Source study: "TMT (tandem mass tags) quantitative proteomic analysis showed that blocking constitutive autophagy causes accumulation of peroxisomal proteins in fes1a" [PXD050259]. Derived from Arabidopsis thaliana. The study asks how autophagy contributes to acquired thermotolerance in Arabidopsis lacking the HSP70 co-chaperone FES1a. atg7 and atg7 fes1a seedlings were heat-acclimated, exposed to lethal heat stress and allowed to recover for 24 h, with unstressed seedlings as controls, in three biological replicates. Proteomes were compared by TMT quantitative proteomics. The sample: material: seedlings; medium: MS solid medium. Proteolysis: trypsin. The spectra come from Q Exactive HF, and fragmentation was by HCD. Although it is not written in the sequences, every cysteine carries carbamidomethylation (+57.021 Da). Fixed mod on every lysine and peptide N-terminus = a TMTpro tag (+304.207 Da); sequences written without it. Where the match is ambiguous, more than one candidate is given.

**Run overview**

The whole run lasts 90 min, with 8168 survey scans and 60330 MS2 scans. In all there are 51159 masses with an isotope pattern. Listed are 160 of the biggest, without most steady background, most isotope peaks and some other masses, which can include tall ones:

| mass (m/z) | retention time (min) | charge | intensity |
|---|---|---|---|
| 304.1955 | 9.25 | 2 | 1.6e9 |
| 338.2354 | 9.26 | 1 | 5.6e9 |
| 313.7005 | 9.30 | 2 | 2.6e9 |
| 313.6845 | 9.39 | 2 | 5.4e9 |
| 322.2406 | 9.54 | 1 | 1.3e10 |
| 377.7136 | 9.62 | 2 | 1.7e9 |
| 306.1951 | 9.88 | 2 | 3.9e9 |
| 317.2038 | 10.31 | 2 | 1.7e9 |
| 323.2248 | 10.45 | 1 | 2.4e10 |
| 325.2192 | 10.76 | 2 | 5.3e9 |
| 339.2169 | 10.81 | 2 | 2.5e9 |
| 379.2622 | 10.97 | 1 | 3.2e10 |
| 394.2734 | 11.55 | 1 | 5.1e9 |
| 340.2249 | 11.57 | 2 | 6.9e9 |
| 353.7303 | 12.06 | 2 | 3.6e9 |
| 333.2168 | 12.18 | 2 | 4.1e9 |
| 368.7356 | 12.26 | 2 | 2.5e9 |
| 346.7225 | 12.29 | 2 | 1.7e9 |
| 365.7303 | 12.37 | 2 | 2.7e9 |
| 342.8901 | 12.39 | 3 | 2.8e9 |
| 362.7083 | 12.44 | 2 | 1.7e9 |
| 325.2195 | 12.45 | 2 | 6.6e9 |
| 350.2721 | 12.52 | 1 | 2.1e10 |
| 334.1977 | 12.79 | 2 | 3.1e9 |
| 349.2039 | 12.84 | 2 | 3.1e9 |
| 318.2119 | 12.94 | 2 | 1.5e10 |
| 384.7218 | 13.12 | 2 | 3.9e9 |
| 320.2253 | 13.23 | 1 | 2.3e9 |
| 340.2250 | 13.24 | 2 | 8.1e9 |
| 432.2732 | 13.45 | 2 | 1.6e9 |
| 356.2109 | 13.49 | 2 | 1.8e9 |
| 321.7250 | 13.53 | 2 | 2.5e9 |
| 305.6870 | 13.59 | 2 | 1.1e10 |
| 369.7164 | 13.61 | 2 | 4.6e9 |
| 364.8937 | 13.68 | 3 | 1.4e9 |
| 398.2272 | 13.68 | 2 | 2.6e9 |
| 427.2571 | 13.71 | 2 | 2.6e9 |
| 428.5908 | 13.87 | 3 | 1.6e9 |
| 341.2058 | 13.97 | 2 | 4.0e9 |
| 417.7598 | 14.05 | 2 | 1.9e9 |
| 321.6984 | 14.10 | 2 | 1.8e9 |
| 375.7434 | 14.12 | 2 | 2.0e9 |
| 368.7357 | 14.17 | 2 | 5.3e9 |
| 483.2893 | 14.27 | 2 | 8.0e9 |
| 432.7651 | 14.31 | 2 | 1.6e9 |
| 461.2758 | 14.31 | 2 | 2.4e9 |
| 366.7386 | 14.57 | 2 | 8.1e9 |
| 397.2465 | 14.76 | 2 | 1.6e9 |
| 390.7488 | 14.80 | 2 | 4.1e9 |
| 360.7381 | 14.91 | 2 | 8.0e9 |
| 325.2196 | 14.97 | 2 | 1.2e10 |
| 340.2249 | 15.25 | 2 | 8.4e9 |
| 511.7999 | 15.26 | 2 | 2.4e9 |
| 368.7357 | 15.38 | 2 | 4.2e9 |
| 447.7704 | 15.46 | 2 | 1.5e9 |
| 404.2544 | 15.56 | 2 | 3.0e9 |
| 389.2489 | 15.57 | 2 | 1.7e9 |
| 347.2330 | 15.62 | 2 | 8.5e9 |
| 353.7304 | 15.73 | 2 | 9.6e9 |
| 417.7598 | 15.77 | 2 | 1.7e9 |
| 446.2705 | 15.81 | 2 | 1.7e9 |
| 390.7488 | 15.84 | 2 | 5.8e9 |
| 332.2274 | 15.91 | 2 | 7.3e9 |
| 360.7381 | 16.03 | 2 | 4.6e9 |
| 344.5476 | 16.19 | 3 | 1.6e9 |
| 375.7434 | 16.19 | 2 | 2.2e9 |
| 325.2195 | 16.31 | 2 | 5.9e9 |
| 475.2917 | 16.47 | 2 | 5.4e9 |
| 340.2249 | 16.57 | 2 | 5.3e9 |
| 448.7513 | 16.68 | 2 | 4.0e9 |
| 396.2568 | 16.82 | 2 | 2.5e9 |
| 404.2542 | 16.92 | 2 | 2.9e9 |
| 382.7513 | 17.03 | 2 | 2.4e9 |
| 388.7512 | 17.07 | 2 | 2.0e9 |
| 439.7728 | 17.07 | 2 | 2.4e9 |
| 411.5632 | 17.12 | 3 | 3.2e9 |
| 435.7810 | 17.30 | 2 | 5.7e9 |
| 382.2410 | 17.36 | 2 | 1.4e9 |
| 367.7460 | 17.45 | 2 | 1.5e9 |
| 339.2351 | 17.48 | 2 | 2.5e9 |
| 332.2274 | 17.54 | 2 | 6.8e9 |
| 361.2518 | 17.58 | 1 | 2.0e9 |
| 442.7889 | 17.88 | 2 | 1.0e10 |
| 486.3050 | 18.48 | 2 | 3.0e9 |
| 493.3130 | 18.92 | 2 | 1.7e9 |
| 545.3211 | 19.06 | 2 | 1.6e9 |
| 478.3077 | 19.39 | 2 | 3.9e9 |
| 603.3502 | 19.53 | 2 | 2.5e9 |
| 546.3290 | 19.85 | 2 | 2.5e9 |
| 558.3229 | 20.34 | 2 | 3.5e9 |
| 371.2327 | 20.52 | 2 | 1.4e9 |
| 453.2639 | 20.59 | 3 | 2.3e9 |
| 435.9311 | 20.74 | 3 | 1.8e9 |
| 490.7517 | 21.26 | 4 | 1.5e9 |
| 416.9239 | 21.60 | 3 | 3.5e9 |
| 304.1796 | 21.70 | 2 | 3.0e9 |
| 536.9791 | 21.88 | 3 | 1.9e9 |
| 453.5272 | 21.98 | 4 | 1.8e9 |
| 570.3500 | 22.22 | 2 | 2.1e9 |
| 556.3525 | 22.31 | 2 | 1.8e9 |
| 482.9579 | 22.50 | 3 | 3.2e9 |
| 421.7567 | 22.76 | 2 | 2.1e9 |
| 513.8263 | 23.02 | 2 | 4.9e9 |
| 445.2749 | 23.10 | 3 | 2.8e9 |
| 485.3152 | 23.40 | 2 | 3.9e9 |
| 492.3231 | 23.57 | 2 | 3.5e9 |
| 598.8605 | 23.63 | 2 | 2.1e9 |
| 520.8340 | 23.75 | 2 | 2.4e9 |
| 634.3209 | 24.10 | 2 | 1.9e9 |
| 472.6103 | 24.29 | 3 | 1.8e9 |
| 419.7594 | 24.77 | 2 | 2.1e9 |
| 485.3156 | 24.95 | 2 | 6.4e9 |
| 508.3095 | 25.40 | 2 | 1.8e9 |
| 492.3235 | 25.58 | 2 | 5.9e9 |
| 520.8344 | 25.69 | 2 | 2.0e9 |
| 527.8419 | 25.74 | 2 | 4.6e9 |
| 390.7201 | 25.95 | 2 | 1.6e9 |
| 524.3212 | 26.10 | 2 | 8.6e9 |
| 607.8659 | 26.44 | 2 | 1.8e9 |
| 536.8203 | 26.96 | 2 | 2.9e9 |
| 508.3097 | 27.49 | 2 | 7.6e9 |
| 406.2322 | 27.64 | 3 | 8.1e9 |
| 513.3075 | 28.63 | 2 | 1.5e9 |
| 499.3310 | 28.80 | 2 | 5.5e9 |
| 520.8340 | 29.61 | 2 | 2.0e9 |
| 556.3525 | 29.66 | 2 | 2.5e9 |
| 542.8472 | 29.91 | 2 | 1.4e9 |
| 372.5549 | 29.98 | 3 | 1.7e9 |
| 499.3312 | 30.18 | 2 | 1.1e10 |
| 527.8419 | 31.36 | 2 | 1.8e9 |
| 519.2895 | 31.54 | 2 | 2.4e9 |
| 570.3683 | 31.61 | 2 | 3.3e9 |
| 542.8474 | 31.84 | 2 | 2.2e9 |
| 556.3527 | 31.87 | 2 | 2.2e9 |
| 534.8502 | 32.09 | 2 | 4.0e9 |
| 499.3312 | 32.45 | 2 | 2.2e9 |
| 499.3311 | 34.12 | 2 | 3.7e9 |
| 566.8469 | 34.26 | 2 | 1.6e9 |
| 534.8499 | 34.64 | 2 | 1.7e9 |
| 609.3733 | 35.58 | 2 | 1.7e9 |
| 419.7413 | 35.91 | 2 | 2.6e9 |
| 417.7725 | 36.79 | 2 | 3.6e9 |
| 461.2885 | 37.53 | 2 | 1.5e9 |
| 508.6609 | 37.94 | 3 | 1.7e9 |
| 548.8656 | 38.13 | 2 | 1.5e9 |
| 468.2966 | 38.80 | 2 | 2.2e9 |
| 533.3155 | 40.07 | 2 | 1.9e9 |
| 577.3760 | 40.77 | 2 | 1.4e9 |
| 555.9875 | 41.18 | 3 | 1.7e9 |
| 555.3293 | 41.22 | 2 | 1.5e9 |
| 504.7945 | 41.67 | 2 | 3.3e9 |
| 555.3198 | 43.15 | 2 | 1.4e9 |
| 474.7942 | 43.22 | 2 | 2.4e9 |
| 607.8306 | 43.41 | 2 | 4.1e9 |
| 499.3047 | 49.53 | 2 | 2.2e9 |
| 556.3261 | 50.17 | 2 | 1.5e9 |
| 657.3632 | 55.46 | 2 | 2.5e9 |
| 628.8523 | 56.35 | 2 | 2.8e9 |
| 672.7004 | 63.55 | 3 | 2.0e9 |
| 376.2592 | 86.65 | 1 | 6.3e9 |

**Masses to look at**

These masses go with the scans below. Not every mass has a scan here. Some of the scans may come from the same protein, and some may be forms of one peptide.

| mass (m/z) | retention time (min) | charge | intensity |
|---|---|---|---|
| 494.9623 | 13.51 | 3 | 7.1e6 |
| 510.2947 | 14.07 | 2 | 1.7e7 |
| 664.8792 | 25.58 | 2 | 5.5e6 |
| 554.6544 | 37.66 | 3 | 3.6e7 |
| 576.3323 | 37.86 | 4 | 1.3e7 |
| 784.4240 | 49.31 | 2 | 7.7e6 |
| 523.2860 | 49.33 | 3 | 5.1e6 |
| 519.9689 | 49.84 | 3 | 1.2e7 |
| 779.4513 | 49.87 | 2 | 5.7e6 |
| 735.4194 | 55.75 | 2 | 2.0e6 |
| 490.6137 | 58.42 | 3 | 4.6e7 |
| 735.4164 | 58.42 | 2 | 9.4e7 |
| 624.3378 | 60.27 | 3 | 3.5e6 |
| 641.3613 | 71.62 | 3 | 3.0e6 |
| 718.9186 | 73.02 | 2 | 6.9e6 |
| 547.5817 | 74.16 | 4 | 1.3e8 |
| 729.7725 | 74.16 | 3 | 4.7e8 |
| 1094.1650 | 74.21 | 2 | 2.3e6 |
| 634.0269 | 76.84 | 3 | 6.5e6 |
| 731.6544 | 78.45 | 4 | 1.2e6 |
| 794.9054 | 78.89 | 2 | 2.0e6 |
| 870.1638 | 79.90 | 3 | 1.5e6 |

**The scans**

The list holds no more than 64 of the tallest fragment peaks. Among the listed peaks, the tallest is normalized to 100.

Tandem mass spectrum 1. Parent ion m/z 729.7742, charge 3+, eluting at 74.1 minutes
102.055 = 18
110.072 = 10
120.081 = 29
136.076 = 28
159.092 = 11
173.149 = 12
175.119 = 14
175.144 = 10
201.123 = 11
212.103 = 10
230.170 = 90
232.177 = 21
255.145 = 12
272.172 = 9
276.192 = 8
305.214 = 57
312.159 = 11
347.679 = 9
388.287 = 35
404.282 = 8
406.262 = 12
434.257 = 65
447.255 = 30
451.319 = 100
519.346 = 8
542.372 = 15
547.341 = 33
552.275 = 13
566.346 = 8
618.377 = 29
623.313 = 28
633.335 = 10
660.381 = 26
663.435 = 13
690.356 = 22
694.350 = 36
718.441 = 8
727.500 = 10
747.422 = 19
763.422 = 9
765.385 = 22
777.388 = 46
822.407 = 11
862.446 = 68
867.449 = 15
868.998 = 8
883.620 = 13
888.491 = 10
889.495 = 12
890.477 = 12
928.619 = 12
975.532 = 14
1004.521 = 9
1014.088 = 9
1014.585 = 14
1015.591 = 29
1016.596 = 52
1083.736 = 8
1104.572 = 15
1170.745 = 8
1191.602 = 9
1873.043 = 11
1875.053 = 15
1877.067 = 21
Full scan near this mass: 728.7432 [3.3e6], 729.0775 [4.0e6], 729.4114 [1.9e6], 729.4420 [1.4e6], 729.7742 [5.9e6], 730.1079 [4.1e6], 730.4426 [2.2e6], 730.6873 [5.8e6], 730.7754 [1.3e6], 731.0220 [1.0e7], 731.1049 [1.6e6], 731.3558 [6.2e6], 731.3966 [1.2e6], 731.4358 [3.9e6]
Suggested sequence: ELAEDIESLKK (confident)
From: Protein CURVATURE THYLAKOID 1A, chloroplastic (CURT1A, O04616)
Peaks accounted for:
  451.319 y1
  862.446 b5
  434.257 b1
  305.214 tag ion
  547.341 b2
  618.377 b3
  747.422 b4
  102.055 E immonium
  1104.572 b7
  542.372 y4++
  975.532 b6
  663.435 y6++
  883.620 y2
  406.262 a1
  1191.602 b8
  868.998 b10++
  519.346 a2
  1083.736 y4

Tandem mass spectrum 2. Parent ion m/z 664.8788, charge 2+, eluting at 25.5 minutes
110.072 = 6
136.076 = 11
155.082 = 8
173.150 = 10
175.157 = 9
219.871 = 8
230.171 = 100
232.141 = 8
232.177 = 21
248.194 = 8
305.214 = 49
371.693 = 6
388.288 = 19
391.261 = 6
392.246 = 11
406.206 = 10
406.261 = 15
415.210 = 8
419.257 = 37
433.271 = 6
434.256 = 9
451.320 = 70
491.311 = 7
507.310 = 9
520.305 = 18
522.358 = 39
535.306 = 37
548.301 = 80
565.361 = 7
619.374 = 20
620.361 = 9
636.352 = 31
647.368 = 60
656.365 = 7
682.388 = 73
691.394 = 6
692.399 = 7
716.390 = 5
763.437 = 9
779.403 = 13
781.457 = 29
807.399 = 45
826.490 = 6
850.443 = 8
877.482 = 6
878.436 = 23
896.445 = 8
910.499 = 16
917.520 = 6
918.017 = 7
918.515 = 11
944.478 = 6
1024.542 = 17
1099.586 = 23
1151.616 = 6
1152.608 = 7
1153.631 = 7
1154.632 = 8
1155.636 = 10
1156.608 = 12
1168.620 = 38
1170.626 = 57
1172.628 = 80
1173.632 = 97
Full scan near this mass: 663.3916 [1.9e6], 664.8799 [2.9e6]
Suggested sequence: not identified

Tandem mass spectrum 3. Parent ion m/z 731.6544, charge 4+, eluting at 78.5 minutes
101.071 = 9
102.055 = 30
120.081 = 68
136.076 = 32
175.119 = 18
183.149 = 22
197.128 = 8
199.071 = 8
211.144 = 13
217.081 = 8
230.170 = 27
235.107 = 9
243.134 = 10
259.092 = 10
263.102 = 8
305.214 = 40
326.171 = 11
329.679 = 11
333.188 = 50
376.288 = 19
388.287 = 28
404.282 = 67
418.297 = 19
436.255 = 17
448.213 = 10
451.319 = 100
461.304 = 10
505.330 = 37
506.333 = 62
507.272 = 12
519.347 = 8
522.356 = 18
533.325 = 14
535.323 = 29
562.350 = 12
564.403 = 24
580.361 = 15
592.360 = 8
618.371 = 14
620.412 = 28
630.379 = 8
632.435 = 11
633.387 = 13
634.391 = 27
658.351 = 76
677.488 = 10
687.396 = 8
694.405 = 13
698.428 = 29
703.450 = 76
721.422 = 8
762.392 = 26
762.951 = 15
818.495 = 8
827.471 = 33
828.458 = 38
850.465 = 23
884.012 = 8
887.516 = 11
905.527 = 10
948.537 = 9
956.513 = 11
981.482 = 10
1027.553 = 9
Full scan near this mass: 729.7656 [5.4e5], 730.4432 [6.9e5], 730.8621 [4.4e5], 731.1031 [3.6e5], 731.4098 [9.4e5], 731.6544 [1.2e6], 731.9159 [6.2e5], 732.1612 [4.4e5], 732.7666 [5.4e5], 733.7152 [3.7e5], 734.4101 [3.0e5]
Suggested sequence: MVVSELKEELEAQGLPIDGTR picked at isotope +1 (confident)
From: T6K12.12 protein (T6K12.12, Q9M8Y2)
Peaks accounted for:
  658.351 y6
  333.188 y3
  305.214 tag ion
  828.458 y8
  827.471 b9++
  102.055 E immonium
  535.323 b2
  698.428 b7++
  634.391 b3
  850.465 b5
  175.119 y1
  436.255 b1
  762.951 b8++
  326.171 int. PID
  329.679 y6++
  956.513 y9
  448.213 y4
  948.537 b11++
  101.071 Q immonium
  1027.553 y10
  721.422 b4
  884.012 b10++

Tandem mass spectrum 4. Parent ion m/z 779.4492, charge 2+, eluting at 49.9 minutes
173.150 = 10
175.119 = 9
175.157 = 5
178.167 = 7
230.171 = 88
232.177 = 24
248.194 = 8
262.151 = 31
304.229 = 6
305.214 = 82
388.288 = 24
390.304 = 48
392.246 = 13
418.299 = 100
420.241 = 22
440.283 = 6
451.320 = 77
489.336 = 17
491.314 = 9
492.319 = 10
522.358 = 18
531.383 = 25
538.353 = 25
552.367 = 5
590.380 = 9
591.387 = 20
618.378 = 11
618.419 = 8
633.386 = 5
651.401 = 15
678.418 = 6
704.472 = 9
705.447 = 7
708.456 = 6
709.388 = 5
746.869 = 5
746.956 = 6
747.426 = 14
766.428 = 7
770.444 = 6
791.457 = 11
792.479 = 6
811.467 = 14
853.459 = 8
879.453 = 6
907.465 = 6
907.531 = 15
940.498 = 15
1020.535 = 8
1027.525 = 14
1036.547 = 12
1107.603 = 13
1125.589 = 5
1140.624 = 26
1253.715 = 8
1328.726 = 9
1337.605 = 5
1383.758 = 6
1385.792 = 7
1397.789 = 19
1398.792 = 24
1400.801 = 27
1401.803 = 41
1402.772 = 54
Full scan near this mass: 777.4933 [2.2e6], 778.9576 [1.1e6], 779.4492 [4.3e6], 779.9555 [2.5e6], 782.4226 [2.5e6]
Suggested sequence: LLSSSDEAK (confident)
From: Putative ankyrin (At2g03430, Q9ZQ79)
Peaks accounted for:
  418.299 b1
  305.214 tag ion
  451.320 y1
  390.304 a1
  531.383 b2
  522.358 y2
  651.401 y3
  940.498 y6
  1027.525 y7
  1036.547 b7
  853.459 y5
  618.419 b3
  766.428 y4
  705.447 b4
  770.444 prec-H2O++
  792.479 b5
  633.386 y3-H2O

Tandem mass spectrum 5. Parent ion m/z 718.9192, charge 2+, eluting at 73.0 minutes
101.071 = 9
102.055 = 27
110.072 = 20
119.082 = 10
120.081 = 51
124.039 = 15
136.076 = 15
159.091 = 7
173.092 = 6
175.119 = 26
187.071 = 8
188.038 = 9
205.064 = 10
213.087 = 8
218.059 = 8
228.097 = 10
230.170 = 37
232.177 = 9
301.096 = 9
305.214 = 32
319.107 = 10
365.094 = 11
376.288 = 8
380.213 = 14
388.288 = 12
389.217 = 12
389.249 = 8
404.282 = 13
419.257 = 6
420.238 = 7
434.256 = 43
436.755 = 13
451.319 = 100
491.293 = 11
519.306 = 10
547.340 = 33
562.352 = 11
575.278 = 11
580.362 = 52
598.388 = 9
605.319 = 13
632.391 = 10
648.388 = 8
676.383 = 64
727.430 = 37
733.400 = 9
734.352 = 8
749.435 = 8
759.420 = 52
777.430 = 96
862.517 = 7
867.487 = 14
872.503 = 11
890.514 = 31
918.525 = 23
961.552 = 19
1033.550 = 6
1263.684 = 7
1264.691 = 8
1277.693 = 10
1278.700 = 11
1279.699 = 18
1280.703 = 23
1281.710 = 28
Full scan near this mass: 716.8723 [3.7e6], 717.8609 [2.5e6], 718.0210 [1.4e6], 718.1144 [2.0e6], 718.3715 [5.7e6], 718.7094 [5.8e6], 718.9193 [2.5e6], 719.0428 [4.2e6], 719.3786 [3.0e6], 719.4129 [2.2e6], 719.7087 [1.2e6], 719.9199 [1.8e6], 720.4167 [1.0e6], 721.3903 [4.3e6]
Suggested sequence: VDILSSELTR (fairly confident)
From: WEB family protein At5g16730, chloroplastic (At5g16730, Q9LFE4)
Peaks accounted for:
  305.214 tag ion
  102.055 E immonium
  175.119 y1
  918.525 y8
  605.319 y5
  404.282 b1
  519.306 b2
  632.391 b3
  389.249 y3
  376.288 a1
  1033.550 y9
Likely interfering peptide: ELETLATCGM[Oxidation]FEK [z=3] - y1 451.319, b2 547.340, y2 580.362, b3 676.383, y3 727.430, b4 777.430, b5 890.514, b6 961.552

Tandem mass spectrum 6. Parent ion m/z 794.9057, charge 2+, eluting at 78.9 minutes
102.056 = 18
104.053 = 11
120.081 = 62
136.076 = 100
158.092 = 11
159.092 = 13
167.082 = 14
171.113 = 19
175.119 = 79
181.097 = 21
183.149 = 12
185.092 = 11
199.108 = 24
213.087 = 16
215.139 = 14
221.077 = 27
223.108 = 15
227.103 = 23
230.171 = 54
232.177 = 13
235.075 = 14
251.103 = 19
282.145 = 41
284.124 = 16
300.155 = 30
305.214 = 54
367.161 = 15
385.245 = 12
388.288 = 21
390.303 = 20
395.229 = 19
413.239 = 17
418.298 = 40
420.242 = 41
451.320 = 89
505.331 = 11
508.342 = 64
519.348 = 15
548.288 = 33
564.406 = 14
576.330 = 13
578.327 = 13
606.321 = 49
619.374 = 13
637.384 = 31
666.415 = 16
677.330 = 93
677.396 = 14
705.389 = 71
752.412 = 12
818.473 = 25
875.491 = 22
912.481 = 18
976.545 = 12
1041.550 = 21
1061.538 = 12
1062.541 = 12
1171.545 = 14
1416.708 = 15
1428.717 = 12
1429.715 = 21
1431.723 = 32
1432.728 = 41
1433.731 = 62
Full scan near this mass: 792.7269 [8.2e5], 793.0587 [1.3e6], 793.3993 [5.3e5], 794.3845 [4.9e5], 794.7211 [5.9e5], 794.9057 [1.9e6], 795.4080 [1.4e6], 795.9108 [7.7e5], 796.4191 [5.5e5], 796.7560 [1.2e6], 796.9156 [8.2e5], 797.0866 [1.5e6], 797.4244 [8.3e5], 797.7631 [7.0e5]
Suggested sequence: LTFMDELMER (confident)
From: T6K12.12 protein (T6K12.12, Q9M8Y2)
Peaks accounted for:
  677.330 y5
  175.119 y1
  120.081 F immonium
  305.214 tag ion
  418.298 b1
  548.288 y4
  390.303 a1
  912.481 b5
  102.056 E immonium
  666.415 b3
  519.348 b2
  104.053 M immonium
  158.092 y1-NH3

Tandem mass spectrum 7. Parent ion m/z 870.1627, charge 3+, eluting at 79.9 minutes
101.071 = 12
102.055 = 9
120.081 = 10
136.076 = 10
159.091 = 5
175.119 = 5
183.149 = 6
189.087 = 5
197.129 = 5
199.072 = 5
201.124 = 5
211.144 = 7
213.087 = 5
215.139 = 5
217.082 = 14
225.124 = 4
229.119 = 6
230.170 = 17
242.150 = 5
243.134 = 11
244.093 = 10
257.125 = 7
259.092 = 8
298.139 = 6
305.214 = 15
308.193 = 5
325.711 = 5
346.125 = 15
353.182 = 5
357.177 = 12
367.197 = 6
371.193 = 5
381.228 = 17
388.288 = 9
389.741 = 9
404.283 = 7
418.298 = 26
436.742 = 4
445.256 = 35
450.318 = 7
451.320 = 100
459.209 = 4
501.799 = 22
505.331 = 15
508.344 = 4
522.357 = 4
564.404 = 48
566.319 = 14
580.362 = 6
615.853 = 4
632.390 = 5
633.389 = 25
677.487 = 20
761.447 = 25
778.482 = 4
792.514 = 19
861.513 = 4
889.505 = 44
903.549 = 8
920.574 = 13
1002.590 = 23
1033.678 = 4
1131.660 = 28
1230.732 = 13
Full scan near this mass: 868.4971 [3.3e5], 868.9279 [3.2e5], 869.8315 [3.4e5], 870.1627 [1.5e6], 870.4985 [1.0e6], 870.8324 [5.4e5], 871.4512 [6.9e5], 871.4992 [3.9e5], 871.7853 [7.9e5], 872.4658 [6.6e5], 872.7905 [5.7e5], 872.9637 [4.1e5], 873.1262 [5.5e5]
Suggested sequence: LSQQQIEVSEEIQDLLK (confident)
From: Pentatricopeptide repeat-containing protein At1g02370, mitochondrial (At1g02370, Q9FZ24)
Peaks accounted for:
  451.320 y1
  564.404 y2
  889.505 b5
  418.298 b1
  633.389 b3
  761.447 b4
  1002.590 b6
  677.487 y3
  792.514 y4
  305.214 tag ion
  505.331 b2
  346.125 int. SEE
  217.082 int. SE
  920.574 y5
  357.177 int. IQD
  101.071 Q immonium
  243.134 int. IE
  244.093 int. QD
  102.055 E immonium
  903.549 y5-NH3
  259.092 int. EE
  257.125 int. QQ
  229.119 int. EV
  371.193 int. QIE
  199.072 int. SE-H2O
  353.182 int. QIE-H2O
  201.124 int. EV-CO
  242.150 int. QI
  189.087 int. SE-CO
  215.139 int. IE-CO
  225.124 int. IE-H2O
  459.209 int. SEEI
  861.513 a5

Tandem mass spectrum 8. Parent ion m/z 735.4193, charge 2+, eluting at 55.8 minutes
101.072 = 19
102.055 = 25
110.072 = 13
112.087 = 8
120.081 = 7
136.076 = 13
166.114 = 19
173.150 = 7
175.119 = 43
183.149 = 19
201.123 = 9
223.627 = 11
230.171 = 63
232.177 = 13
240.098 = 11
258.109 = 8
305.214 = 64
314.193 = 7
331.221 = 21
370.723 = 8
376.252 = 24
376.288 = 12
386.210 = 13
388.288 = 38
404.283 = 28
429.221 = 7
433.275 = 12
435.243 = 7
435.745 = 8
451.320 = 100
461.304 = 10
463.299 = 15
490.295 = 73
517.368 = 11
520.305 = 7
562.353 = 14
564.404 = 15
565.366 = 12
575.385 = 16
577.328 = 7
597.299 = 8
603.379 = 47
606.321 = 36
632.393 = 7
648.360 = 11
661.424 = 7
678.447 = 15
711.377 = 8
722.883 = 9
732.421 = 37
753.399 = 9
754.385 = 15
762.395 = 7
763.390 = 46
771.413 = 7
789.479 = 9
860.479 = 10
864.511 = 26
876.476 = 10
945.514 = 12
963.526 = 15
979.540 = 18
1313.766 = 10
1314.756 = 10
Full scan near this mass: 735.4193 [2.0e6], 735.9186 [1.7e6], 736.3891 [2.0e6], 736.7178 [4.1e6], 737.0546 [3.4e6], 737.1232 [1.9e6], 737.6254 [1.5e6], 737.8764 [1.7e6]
Suggested sequence: WDGLENK (leaning); or WDGELNK (doubtful)
Two adjacent residues could be the other way round.
From: Protein CURVATURE THYLAKOID 1A, chloroplastic (CURT1A, O04616), if the peptide is right
Peaks accounted for (best match):
  451.320 y1
  305.214 tag ion
  606.321 b2
  864.511 y5
  102.055 E immonium
  979.540 y6
  463.299 a1
  565.366 y2
  789.479 y4-H2O
Likely interfering peptide: QSGADISISCIPIDDRR [z=3] - y1 175.119, y2 331.221, b2 520.305, b3 577.328, b4 648.360, b5 763.390, y6 771.413, b6 876.476

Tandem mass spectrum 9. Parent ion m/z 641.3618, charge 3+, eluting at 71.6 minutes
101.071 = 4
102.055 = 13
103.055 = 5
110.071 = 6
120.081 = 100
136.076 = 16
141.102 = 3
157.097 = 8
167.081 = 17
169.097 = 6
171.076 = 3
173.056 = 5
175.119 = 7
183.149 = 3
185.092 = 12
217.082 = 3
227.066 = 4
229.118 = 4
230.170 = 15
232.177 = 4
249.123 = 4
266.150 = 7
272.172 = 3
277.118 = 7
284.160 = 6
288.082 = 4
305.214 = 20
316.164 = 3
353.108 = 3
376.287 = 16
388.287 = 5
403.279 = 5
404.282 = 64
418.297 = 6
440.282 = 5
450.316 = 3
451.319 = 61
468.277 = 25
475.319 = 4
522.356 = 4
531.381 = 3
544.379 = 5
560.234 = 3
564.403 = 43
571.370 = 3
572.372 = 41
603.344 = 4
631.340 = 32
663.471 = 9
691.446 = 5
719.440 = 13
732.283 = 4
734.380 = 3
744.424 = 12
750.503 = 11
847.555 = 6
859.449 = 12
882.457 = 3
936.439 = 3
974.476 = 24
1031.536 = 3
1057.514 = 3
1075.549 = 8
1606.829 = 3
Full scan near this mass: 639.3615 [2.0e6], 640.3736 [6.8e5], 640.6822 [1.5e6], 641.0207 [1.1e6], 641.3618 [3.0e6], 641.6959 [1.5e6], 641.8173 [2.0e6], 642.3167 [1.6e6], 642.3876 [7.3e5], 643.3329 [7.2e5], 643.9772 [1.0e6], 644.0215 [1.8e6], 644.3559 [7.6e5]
Suggested sequence: YYLDDTPSVIK (confident)
From: Probable alpha,alpha-trehalose-phosphate synthase [UDP-forming] 11 (TPS11, Q9ZV48)
Peaks accounted for:
  451.319 y1
  564.403 y2
  631.340 b2
  468.277 b1
  974.476 b5
  305.214 tag ion
  136.076 Y immonium
  859.449 b4
  744.424 b3
  750.503 y4
  663.471 y3
  266.150 int. PSV-H2O
  847.555 y5
  284.160 int. PSV
  440.282 a1
  603.344 a2
  1057.514 b6-H2O

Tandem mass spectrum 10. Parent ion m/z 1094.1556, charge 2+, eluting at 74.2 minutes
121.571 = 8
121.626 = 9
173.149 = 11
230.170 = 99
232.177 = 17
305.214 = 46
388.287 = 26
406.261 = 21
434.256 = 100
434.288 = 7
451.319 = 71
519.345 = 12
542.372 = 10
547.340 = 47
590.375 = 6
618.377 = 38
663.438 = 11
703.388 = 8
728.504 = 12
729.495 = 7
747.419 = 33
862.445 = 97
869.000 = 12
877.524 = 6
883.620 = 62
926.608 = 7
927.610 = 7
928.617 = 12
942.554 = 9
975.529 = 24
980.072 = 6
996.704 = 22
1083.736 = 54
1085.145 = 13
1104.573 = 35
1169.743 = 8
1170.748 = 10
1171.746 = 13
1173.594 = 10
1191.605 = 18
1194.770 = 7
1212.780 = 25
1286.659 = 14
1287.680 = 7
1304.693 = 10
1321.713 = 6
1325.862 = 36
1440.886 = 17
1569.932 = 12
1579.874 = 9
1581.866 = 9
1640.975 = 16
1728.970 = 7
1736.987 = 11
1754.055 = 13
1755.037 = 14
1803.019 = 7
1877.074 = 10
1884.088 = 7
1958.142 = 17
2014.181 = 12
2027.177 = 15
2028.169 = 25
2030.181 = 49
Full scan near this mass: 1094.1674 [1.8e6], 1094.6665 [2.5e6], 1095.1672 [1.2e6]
The same neutral mass as scan 1, in a different charge state and at about the same time. The peaks in common include scan 1's b6, b7, b8, b10++, y1, y2, y4 and y6++.
Suggested sequence: ELAEDIESLKK (confident)
From: Protein CURVATURE THYLAKOID 1A, chloroplastic (CURT1A, O04616)
Peaks accounted for:
  434.256 b1
  862.445 b5
  451.319 y1
  883.620 y2
  1083.736 y4
  547.340 b2
  305.214 tag ion
  618.377 b3
  1325.862 y6
  1104.573 b7
  747.419 b4
  1212.780 y5
  975.529 b6
  996.704 y3
  406.261 a1
  1191.605 b8
  1440.886 y7
  1640.975 y9
  1085.145 prec-H2O++
  1754.055 y10
  519.345 a2
  869.000 b10++
  1569.932 y8
  1736.987 b10
  663.438 y6++
  1173.594 b8-H2O
  1304.693 b9
  434.288 y1-NH3
  1194.770 y5-H2O
  877.524 y10++

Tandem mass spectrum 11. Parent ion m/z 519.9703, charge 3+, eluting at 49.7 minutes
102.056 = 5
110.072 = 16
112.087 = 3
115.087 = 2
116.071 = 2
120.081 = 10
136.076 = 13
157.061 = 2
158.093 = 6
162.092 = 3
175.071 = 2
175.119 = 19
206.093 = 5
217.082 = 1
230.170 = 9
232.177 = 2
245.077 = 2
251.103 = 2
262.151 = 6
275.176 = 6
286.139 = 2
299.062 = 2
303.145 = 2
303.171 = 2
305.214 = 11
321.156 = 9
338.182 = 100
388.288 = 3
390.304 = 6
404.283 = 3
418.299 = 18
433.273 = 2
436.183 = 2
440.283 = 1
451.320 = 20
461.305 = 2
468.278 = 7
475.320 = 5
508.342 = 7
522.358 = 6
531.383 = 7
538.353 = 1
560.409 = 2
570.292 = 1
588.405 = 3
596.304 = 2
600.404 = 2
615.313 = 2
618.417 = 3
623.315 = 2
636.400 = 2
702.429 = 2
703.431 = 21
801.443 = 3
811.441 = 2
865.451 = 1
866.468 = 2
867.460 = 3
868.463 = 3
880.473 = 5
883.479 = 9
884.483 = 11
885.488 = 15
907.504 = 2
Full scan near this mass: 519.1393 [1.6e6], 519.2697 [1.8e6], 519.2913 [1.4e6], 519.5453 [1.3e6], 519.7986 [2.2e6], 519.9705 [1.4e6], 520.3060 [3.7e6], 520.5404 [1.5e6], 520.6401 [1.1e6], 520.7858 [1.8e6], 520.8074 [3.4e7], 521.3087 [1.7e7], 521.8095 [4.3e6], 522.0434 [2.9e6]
The same neutral mass as scan 4, at another charge and at about the same time. The peaks in common include that scan's b1, b2, b3, y1 and y2.
Suggested sequence: LLSSSDEAK (confident)
From: Putative ankyrin (At2g03430, Q9ZQ79)
Peaks accounted for:
  451.320 y1
  418.299 b1
  305.214 tag ion
  531.383 b2
  522.358 y2
  390.304 a1
  102.056 E immonium
  618.417 b3
  600.404 b3-H2O
  907.504 b6

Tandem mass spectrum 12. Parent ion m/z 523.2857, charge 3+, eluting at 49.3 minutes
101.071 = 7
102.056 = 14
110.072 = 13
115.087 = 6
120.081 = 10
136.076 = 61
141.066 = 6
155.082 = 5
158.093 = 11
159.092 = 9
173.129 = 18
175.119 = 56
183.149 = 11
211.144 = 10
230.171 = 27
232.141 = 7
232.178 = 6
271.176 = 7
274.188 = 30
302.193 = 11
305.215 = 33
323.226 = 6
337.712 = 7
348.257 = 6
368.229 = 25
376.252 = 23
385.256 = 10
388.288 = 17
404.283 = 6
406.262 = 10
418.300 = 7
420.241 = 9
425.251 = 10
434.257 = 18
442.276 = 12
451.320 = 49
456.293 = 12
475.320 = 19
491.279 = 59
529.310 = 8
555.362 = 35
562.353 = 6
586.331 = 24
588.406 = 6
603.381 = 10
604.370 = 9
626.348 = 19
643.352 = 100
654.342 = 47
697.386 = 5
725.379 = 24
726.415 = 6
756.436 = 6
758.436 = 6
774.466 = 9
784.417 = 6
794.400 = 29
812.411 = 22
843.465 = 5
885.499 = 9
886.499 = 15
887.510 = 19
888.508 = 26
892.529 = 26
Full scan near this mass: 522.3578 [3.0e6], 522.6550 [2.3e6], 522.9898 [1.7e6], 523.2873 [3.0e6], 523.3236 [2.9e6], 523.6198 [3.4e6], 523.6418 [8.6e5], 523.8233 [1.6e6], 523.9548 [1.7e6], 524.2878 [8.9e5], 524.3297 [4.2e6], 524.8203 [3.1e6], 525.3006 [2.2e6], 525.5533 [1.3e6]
Suggested sequence: EGYASIGGGSPLR (confident)
From: Ferrochelatase-2, chloroplastic (FC2, O04921)
Peaks accounted for:
  643.352 y7
  136.076 Y immonium
  491.279 b2
  175.119 y1
  654.342 b3
  305.215 tag ion
  794.400 b5-H2O
  368.229 y3-NH3
  586.331 y6
  725.379 b4
  812.411 b5
  626.348 a3
  434.257 b1
  102.056 E immonium
  158.093 y1-NH3
  183.149 int. PL-CO
  211.144 int. PL
  385.256 y3
  406.262 a1
  529.310 y5
  271.176 y2-NH3
  756.436 y8
  784.417 a5
  843.465 y9
  697.386 a4

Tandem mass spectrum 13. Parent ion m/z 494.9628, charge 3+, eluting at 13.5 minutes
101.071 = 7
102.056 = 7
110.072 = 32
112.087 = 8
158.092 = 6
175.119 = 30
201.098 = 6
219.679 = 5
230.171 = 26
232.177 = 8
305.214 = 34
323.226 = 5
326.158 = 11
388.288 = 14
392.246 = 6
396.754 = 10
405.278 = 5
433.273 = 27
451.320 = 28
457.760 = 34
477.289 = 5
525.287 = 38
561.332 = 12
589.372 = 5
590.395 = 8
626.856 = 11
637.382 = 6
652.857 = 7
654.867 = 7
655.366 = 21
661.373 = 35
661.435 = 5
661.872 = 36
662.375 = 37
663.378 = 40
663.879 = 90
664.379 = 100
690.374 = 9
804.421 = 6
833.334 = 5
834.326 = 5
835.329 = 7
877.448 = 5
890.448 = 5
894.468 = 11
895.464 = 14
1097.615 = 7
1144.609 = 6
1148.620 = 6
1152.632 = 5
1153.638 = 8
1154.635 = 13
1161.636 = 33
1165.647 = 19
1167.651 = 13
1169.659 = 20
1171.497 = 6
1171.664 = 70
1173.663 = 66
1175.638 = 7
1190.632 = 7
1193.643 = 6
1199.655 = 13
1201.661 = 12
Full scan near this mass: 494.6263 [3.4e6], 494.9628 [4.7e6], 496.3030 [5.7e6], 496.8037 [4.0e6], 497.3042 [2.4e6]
Suggested sequence: QQENARK picked at isotope +1 (leaning)
From: Cystathionine beta-lyase, chloroplastic (AT9943_LOCUS13844, A0A7G2ETG4), if the peptide is right
Peaks accounted for:
  663.378 a3 iso1
  662.375 a3
  305.214 tag ion
  451.320 y1
  433.273 b1
  561.332 b2
  396.754 y4++
  690.374 b3
  112.087 R-NH3 immonium
  590.395 y2-NH3
  101.071 Q immonium
  102.056 E immonium
  804.421 b4
  405.278 a1
  661.435 y3-NH3

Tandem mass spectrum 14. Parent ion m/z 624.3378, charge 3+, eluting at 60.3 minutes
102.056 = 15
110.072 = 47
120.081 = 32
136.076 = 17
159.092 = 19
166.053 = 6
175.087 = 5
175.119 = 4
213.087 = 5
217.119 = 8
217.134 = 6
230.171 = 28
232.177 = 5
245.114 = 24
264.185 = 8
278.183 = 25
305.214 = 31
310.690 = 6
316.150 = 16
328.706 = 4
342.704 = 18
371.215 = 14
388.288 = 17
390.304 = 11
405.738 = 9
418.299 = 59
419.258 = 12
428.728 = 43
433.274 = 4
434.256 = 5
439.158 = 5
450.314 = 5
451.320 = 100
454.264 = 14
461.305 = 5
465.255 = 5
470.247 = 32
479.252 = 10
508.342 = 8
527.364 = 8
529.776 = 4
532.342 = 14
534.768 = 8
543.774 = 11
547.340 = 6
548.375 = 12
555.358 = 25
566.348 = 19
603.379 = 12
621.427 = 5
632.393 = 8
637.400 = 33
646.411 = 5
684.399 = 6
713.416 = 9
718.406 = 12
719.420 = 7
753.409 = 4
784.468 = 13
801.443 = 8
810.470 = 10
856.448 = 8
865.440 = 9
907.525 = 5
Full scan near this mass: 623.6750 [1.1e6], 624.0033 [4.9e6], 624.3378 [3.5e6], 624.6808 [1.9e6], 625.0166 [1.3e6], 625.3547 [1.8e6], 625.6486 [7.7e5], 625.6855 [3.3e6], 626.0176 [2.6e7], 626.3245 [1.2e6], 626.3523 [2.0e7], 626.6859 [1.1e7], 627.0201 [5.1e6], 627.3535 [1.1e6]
Suggested sequence: LHEGDTEFWK picked at isotope +1 (confident)
From: T6K12.12 protein (T6K12.12, Q9M8Y2)
Peaks accounted for:
  451.320 y1
  418.299 b1
  110.072 H immonium
  428.728 b5++
  637.400 y2
  470.247 b6-H2O++
  120.081 F immonium
  305.214 tag ion
  278.183 b2++
  555.358 b2
  159.092 W immonium
  342.704 b3++
  102.056 E immonium
  371.215 b4++
  784.468 y3
  543.774 b7++
  390.304 a1
  479.252 b6++
  527.364 a2
  856.448 b5
  534.768 b7-H2O++
  684.399 b3
  310.690 y2-NH3++
  439.158 int. HEGD

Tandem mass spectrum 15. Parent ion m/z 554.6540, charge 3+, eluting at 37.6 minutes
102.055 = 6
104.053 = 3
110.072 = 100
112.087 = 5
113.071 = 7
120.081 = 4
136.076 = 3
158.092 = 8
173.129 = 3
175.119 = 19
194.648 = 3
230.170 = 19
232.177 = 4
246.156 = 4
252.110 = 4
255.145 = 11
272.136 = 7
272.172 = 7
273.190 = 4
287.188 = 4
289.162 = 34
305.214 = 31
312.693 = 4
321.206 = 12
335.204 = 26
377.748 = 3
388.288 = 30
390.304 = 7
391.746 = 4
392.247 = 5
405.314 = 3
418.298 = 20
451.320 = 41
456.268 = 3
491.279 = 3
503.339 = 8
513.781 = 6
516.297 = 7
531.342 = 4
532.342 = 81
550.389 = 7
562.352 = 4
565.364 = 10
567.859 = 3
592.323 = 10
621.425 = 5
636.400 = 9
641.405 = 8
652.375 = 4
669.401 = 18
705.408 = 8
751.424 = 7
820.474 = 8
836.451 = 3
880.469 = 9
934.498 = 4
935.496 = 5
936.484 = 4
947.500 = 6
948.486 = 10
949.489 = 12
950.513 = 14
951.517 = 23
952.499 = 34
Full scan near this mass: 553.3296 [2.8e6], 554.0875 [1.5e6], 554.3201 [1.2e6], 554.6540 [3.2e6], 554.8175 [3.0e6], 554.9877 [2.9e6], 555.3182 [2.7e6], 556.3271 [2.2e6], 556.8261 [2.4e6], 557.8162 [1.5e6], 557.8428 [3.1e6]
Suggested sequence: INHLEDANK (confident)
From: T6K12.12 protein (T6K12.12, Q9M8Y2)
Peaks accounted for:
  110.072 H immonium
  532.342 b2
  451.320 y1
  305.214 tag ion
  335.204 b3++
  418.298 b1
  669.401 b3
  565.364 y2
  636.400 y3
  880.469 y5
  641.405 a3
  751.424 y4
  390.304 a1
  513.781 b6++
  102.055 E immonium
  652.375 b3-NH3
  252.110 int. NH
  391.746 b4++
  456.268 b5++

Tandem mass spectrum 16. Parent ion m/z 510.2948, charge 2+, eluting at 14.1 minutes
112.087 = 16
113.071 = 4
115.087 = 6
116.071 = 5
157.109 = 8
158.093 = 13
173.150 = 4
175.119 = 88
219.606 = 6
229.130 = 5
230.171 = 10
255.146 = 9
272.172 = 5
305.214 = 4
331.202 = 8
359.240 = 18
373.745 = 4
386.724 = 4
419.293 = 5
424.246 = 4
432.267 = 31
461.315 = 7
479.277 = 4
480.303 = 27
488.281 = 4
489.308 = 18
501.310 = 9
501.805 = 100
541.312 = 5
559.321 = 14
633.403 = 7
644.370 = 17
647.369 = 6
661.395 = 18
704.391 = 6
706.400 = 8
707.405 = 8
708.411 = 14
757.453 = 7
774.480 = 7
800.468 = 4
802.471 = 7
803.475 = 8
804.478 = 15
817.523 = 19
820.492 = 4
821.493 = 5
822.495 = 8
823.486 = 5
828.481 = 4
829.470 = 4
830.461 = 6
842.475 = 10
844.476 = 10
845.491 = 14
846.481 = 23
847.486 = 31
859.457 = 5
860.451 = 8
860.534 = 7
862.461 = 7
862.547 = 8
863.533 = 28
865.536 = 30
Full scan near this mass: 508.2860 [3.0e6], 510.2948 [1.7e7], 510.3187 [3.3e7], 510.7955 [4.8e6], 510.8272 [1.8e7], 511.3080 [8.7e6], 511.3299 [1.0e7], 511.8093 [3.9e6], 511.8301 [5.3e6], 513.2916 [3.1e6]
Suggested sequence: SSPATPR (tentative)
From: WEB family protein At5g16730, chloroplastic (At5g16730, Q9LFE4), if the peptide is right
Peaks accounted for:
  175.119 y1
  112.087 R-NH3 immonium
  158.093 y1-NH3
  255.146 y2-NH3
  157.109 y1-H2O
  647.369 b4
  272.172 y2
  541.312 y5
  479.277 b2
  305.214 tag ion

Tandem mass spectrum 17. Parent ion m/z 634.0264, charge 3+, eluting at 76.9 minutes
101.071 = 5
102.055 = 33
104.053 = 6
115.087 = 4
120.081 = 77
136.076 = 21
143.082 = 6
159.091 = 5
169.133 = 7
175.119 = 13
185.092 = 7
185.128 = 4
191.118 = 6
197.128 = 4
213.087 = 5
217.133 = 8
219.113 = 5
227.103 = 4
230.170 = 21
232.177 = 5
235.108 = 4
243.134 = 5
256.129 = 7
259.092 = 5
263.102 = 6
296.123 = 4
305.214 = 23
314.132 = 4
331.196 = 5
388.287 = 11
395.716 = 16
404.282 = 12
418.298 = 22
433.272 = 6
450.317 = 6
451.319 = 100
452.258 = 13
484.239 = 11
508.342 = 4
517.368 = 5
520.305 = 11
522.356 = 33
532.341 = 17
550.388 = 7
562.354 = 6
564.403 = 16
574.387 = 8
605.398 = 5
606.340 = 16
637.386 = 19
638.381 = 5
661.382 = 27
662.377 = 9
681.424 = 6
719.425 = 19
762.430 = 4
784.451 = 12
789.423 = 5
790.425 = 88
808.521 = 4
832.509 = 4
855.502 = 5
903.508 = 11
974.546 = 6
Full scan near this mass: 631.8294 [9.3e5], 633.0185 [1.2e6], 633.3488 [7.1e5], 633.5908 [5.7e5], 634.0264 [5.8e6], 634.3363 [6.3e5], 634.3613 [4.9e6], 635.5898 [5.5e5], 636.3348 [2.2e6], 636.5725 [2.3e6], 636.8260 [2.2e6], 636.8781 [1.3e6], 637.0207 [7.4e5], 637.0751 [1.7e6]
Suggested sequence: INEELAAAFDAK (confident)
From: WEB family protein At5g16730, chloroplastic (At5g16730, Q9LFE4)
Peaks accounted for:
  451.319 y1
  790.425 b4
  120.081 F immonium
  102.055 E immonium
  522.356 y2
  661.382 b3
  305.214 tag ion
  418.298 b1
  637.386 y3
  532.341 b2
  784.451 y4
  903.508 b5
  974.546 b6
  191.118 int. AF-CO
  263.102 int. FD
  143.082 int. AA
  259.092 int. EE
  243.134 int. EL
  219.113 int. AF
  115.087 int. AA-CO
  762.430 a4
  235.108 int. FD-CO
  185.128 int. LA

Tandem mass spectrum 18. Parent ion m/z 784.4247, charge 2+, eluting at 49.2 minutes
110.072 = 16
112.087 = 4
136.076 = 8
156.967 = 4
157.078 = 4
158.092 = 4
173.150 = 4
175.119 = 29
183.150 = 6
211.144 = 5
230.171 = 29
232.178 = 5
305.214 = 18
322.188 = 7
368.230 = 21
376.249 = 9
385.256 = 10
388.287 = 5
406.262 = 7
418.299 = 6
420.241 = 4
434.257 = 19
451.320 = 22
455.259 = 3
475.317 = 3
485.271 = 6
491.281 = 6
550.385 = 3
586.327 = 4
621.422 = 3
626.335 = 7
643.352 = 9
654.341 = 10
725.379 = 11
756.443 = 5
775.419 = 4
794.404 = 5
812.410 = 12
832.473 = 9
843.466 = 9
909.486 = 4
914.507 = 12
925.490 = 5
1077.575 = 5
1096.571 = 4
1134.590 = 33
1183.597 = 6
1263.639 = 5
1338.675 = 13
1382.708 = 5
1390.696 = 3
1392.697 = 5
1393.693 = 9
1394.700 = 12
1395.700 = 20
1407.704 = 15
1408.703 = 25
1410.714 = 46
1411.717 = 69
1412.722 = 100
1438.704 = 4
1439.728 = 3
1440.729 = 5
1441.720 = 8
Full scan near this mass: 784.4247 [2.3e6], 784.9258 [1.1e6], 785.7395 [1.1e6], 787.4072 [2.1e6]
Same neutral mass as scan 12, at another charge and at about the same time. Recurring here: that scan's b4, b5, y1, y3, y6, y7, y8 and y9.
Suggested sequence: EGYASIGGGSPLR (confident)
From: Ferrochelatase-2, chloroplastic (FC2, O04921)
Peaks accounted for:
  1134.590 y12
  175.119 y1
  368.230 y3-NH3
  434.257 b1
  305.214 tag ion
  812.410 b5
  914.507 y10
  725.379 b4
  385.256 y3
  654.341 b3
  643.352 y7
  843.466 y9
  136.076 Y immonium
  406.262 a1
  1183.597 b10
  491.281 b2
  794.404 b5-H2O
  756.443 y8
  925.490 b6
  1077.575 y11
  775.419 prec-H2O++
  112.087 R-NH3 immonium
  158.092 y1-NH3
  586.327 y6
  1096.571 b9
  455.259 y4-NH3

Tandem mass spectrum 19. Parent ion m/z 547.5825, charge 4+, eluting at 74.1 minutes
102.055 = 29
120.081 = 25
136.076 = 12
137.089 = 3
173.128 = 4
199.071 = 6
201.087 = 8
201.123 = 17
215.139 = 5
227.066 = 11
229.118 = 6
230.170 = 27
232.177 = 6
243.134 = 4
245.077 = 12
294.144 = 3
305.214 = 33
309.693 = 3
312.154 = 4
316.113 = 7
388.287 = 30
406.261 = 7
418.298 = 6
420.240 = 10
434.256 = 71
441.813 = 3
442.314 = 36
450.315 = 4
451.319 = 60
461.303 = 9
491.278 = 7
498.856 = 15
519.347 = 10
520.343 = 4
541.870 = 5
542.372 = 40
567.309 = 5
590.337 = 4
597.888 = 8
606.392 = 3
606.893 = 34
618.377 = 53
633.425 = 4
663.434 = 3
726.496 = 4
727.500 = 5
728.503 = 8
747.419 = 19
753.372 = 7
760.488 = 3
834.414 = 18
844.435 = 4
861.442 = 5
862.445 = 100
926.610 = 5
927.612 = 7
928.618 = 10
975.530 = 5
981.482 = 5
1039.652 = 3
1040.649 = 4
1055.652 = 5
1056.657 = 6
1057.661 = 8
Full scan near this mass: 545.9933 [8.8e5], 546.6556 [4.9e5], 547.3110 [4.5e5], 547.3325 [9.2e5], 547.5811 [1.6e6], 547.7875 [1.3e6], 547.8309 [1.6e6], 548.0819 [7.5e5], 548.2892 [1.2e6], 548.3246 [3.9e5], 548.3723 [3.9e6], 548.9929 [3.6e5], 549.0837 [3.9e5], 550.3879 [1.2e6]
The same neutral mass as scan 1, in a different charge state and at about the same time. Recurring here: that scan's b1, b3, b4, b5, b6, y1, y4++ and y6++.
Suggested sequence: ELAEDIESLKK (confident)
From: Protein CURVATURE THYLAKOID 1A, chloroplastic (CURT1A, O04616)
Peaks accounted for:
  862.445 b5
  434.256 b1
  451.319 y1
  618.377 b3
  542.372 y4++
  442.314 y2++
  606.893 y5++
  305.214 tag ion
  102.055 E immonium
  747.419 b4
  201.123 int. SL
  498.856 y3++
  245.077 int. ED
  227.066 int. ED-H2O
  519.347 a2
  201.087 int. AE
  597.888 y5-H2O++
  406.261 a1
  316.113 int. AED
  229.118 int. DI
  215.139 int. IE-CO
  975.530 b6
  173.128 int. SL-CO
  844.435 b5-H2O
  633.425 int. SLK
  243.134 int. IE
  663.434 y6++

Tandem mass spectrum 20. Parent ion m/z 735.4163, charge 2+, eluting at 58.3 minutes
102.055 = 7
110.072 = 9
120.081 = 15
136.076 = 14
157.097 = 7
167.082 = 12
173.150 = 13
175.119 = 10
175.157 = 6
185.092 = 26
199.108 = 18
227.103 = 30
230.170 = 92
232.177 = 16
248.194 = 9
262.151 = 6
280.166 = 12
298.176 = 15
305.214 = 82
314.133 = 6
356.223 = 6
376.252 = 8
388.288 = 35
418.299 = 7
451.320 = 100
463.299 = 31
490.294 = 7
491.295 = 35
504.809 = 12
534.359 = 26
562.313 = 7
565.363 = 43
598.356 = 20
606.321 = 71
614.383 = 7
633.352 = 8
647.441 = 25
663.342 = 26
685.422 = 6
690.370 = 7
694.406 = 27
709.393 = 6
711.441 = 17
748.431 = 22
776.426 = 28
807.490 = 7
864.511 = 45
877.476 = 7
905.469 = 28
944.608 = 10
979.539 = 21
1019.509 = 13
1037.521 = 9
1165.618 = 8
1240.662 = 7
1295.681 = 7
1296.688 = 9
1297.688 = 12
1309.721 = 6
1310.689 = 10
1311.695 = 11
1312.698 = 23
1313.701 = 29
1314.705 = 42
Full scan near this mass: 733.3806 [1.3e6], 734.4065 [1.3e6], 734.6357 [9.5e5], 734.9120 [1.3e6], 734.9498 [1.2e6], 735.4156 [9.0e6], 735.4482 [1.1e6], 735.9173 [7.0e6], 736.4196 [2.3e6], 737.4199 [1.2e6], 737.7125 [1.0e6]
Suggested sequence: WDGLENK (confident)
From: Protein CURVATURE THYLAKOID 1A, chloroplastic (CURT1A, O04616)
Peaks accounted for:
  451.320 y1
  305.214 tag ion
  606.321 b2
  864.511 y5
  565.363 y2
  491.295 b1
  463.299 a1
  905.469 b5
  776.426 b4
  694.406 y3
  663.342 b3
  748.431 a4
  979.539 y6
  1019.509 b6
  807.490 y4
  102.055 E immonium
  877.476 a5

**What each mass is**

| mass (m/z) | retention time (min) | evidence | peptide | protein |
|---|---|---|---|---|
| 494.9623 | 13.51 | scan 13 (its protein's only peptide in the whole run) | QQENARK picked at isotope +1 (uncertain) | Cystathionine beta-lyase, chloroplastic (A0A7G2ETG4), if the peptide is right (rests on one peptide) |
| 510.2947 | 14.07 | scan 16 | SSPATPR (uncertain) | At5g16730, if the peptide is right |
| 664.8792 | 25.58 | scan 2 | unknown | - |
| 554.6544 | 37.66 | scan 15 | INHLEDANK | T6K12.12 |
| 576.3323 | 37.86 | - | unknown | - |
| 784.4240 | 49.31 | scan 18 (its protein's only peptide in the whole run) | EGYASIGGGSPLR | FC2 (rests on one peptide) |
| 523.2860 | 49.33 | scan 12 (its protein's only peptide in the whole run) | EGYASIGGGSPLR | FC2 (rests on one peptide) |
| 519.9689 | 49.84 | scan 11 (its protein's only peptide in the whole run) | LLSSSDEAK | Putative ankyrin (Q9ZQ79) (rests on one peptide) |
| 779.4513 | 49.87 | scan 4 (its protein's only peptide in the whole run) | LLSSSDEAK | Putative ankyrin (Q9ZQ79) (rests on one peptide) |
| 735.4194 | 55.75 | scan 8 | WDGLENK (uncertain) | CURT1A, if the peptide is right |
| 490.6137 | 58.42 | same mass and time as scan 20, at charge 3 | WDGLENK | CURT1A |
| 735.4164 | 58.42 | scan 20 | WDGLENK | CURT1A |
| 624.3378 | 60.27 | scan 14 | LHEGDTEFWK picked at isotope +1 | T6K12.12 |
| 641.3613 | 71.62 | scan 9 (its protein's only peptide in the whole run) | YYLDDTPSVIK | TPS11 (rests on one peptide) |
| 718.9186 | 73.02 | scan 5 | VDILSSELTR | At5g16730 |
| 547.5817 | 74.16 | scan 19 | ELAEDIESLKK | CURT1A |
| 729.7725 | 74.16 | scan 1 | ELAEDIESLKK | CURT1A |
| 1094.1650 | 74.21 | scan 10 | ELAEDIESLKK | CURT1A |
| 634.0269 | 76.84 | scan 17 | INEELAAAFDAK | At5g16730 |
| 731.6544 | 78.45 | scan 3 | MVVSELKEELEAQGLPIDGTR picked at isotope +1 | T6K12.12 |
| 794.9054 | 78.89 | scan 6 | LTFMDELMER | T6K12.12 |
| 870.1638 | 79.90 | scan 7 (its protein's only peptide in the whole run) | LSQQQIEVSEEIQDLLK | At1g02370 (rests on one peptide) |

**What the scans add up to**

- Scans 1, 10, 19 and 20: 2 peptides of Protein CURVATURE THYLAKOID 1A, chloroplastic (CURT1A, O04616). These scans cover residues 84-90 and 148-158 of its 164 residues. Scan 8 may belong here too.
- Scans 3, 6, 14 and 15: 4 peptides of T6K12.12 protein (T6K12.12, Q9M8Y2). These scans cover residues 74-83, 190-198, 540-560 and 606-615 of its 913 residues.
- Scans 5 and 17: 2 peptides of WEB family protein At5g16730, chloroplastic (At5g16730, Q9LFE4). These scans cover residues 206-217 and 238-247 of its 853 residues. Scan 16 may belong here too.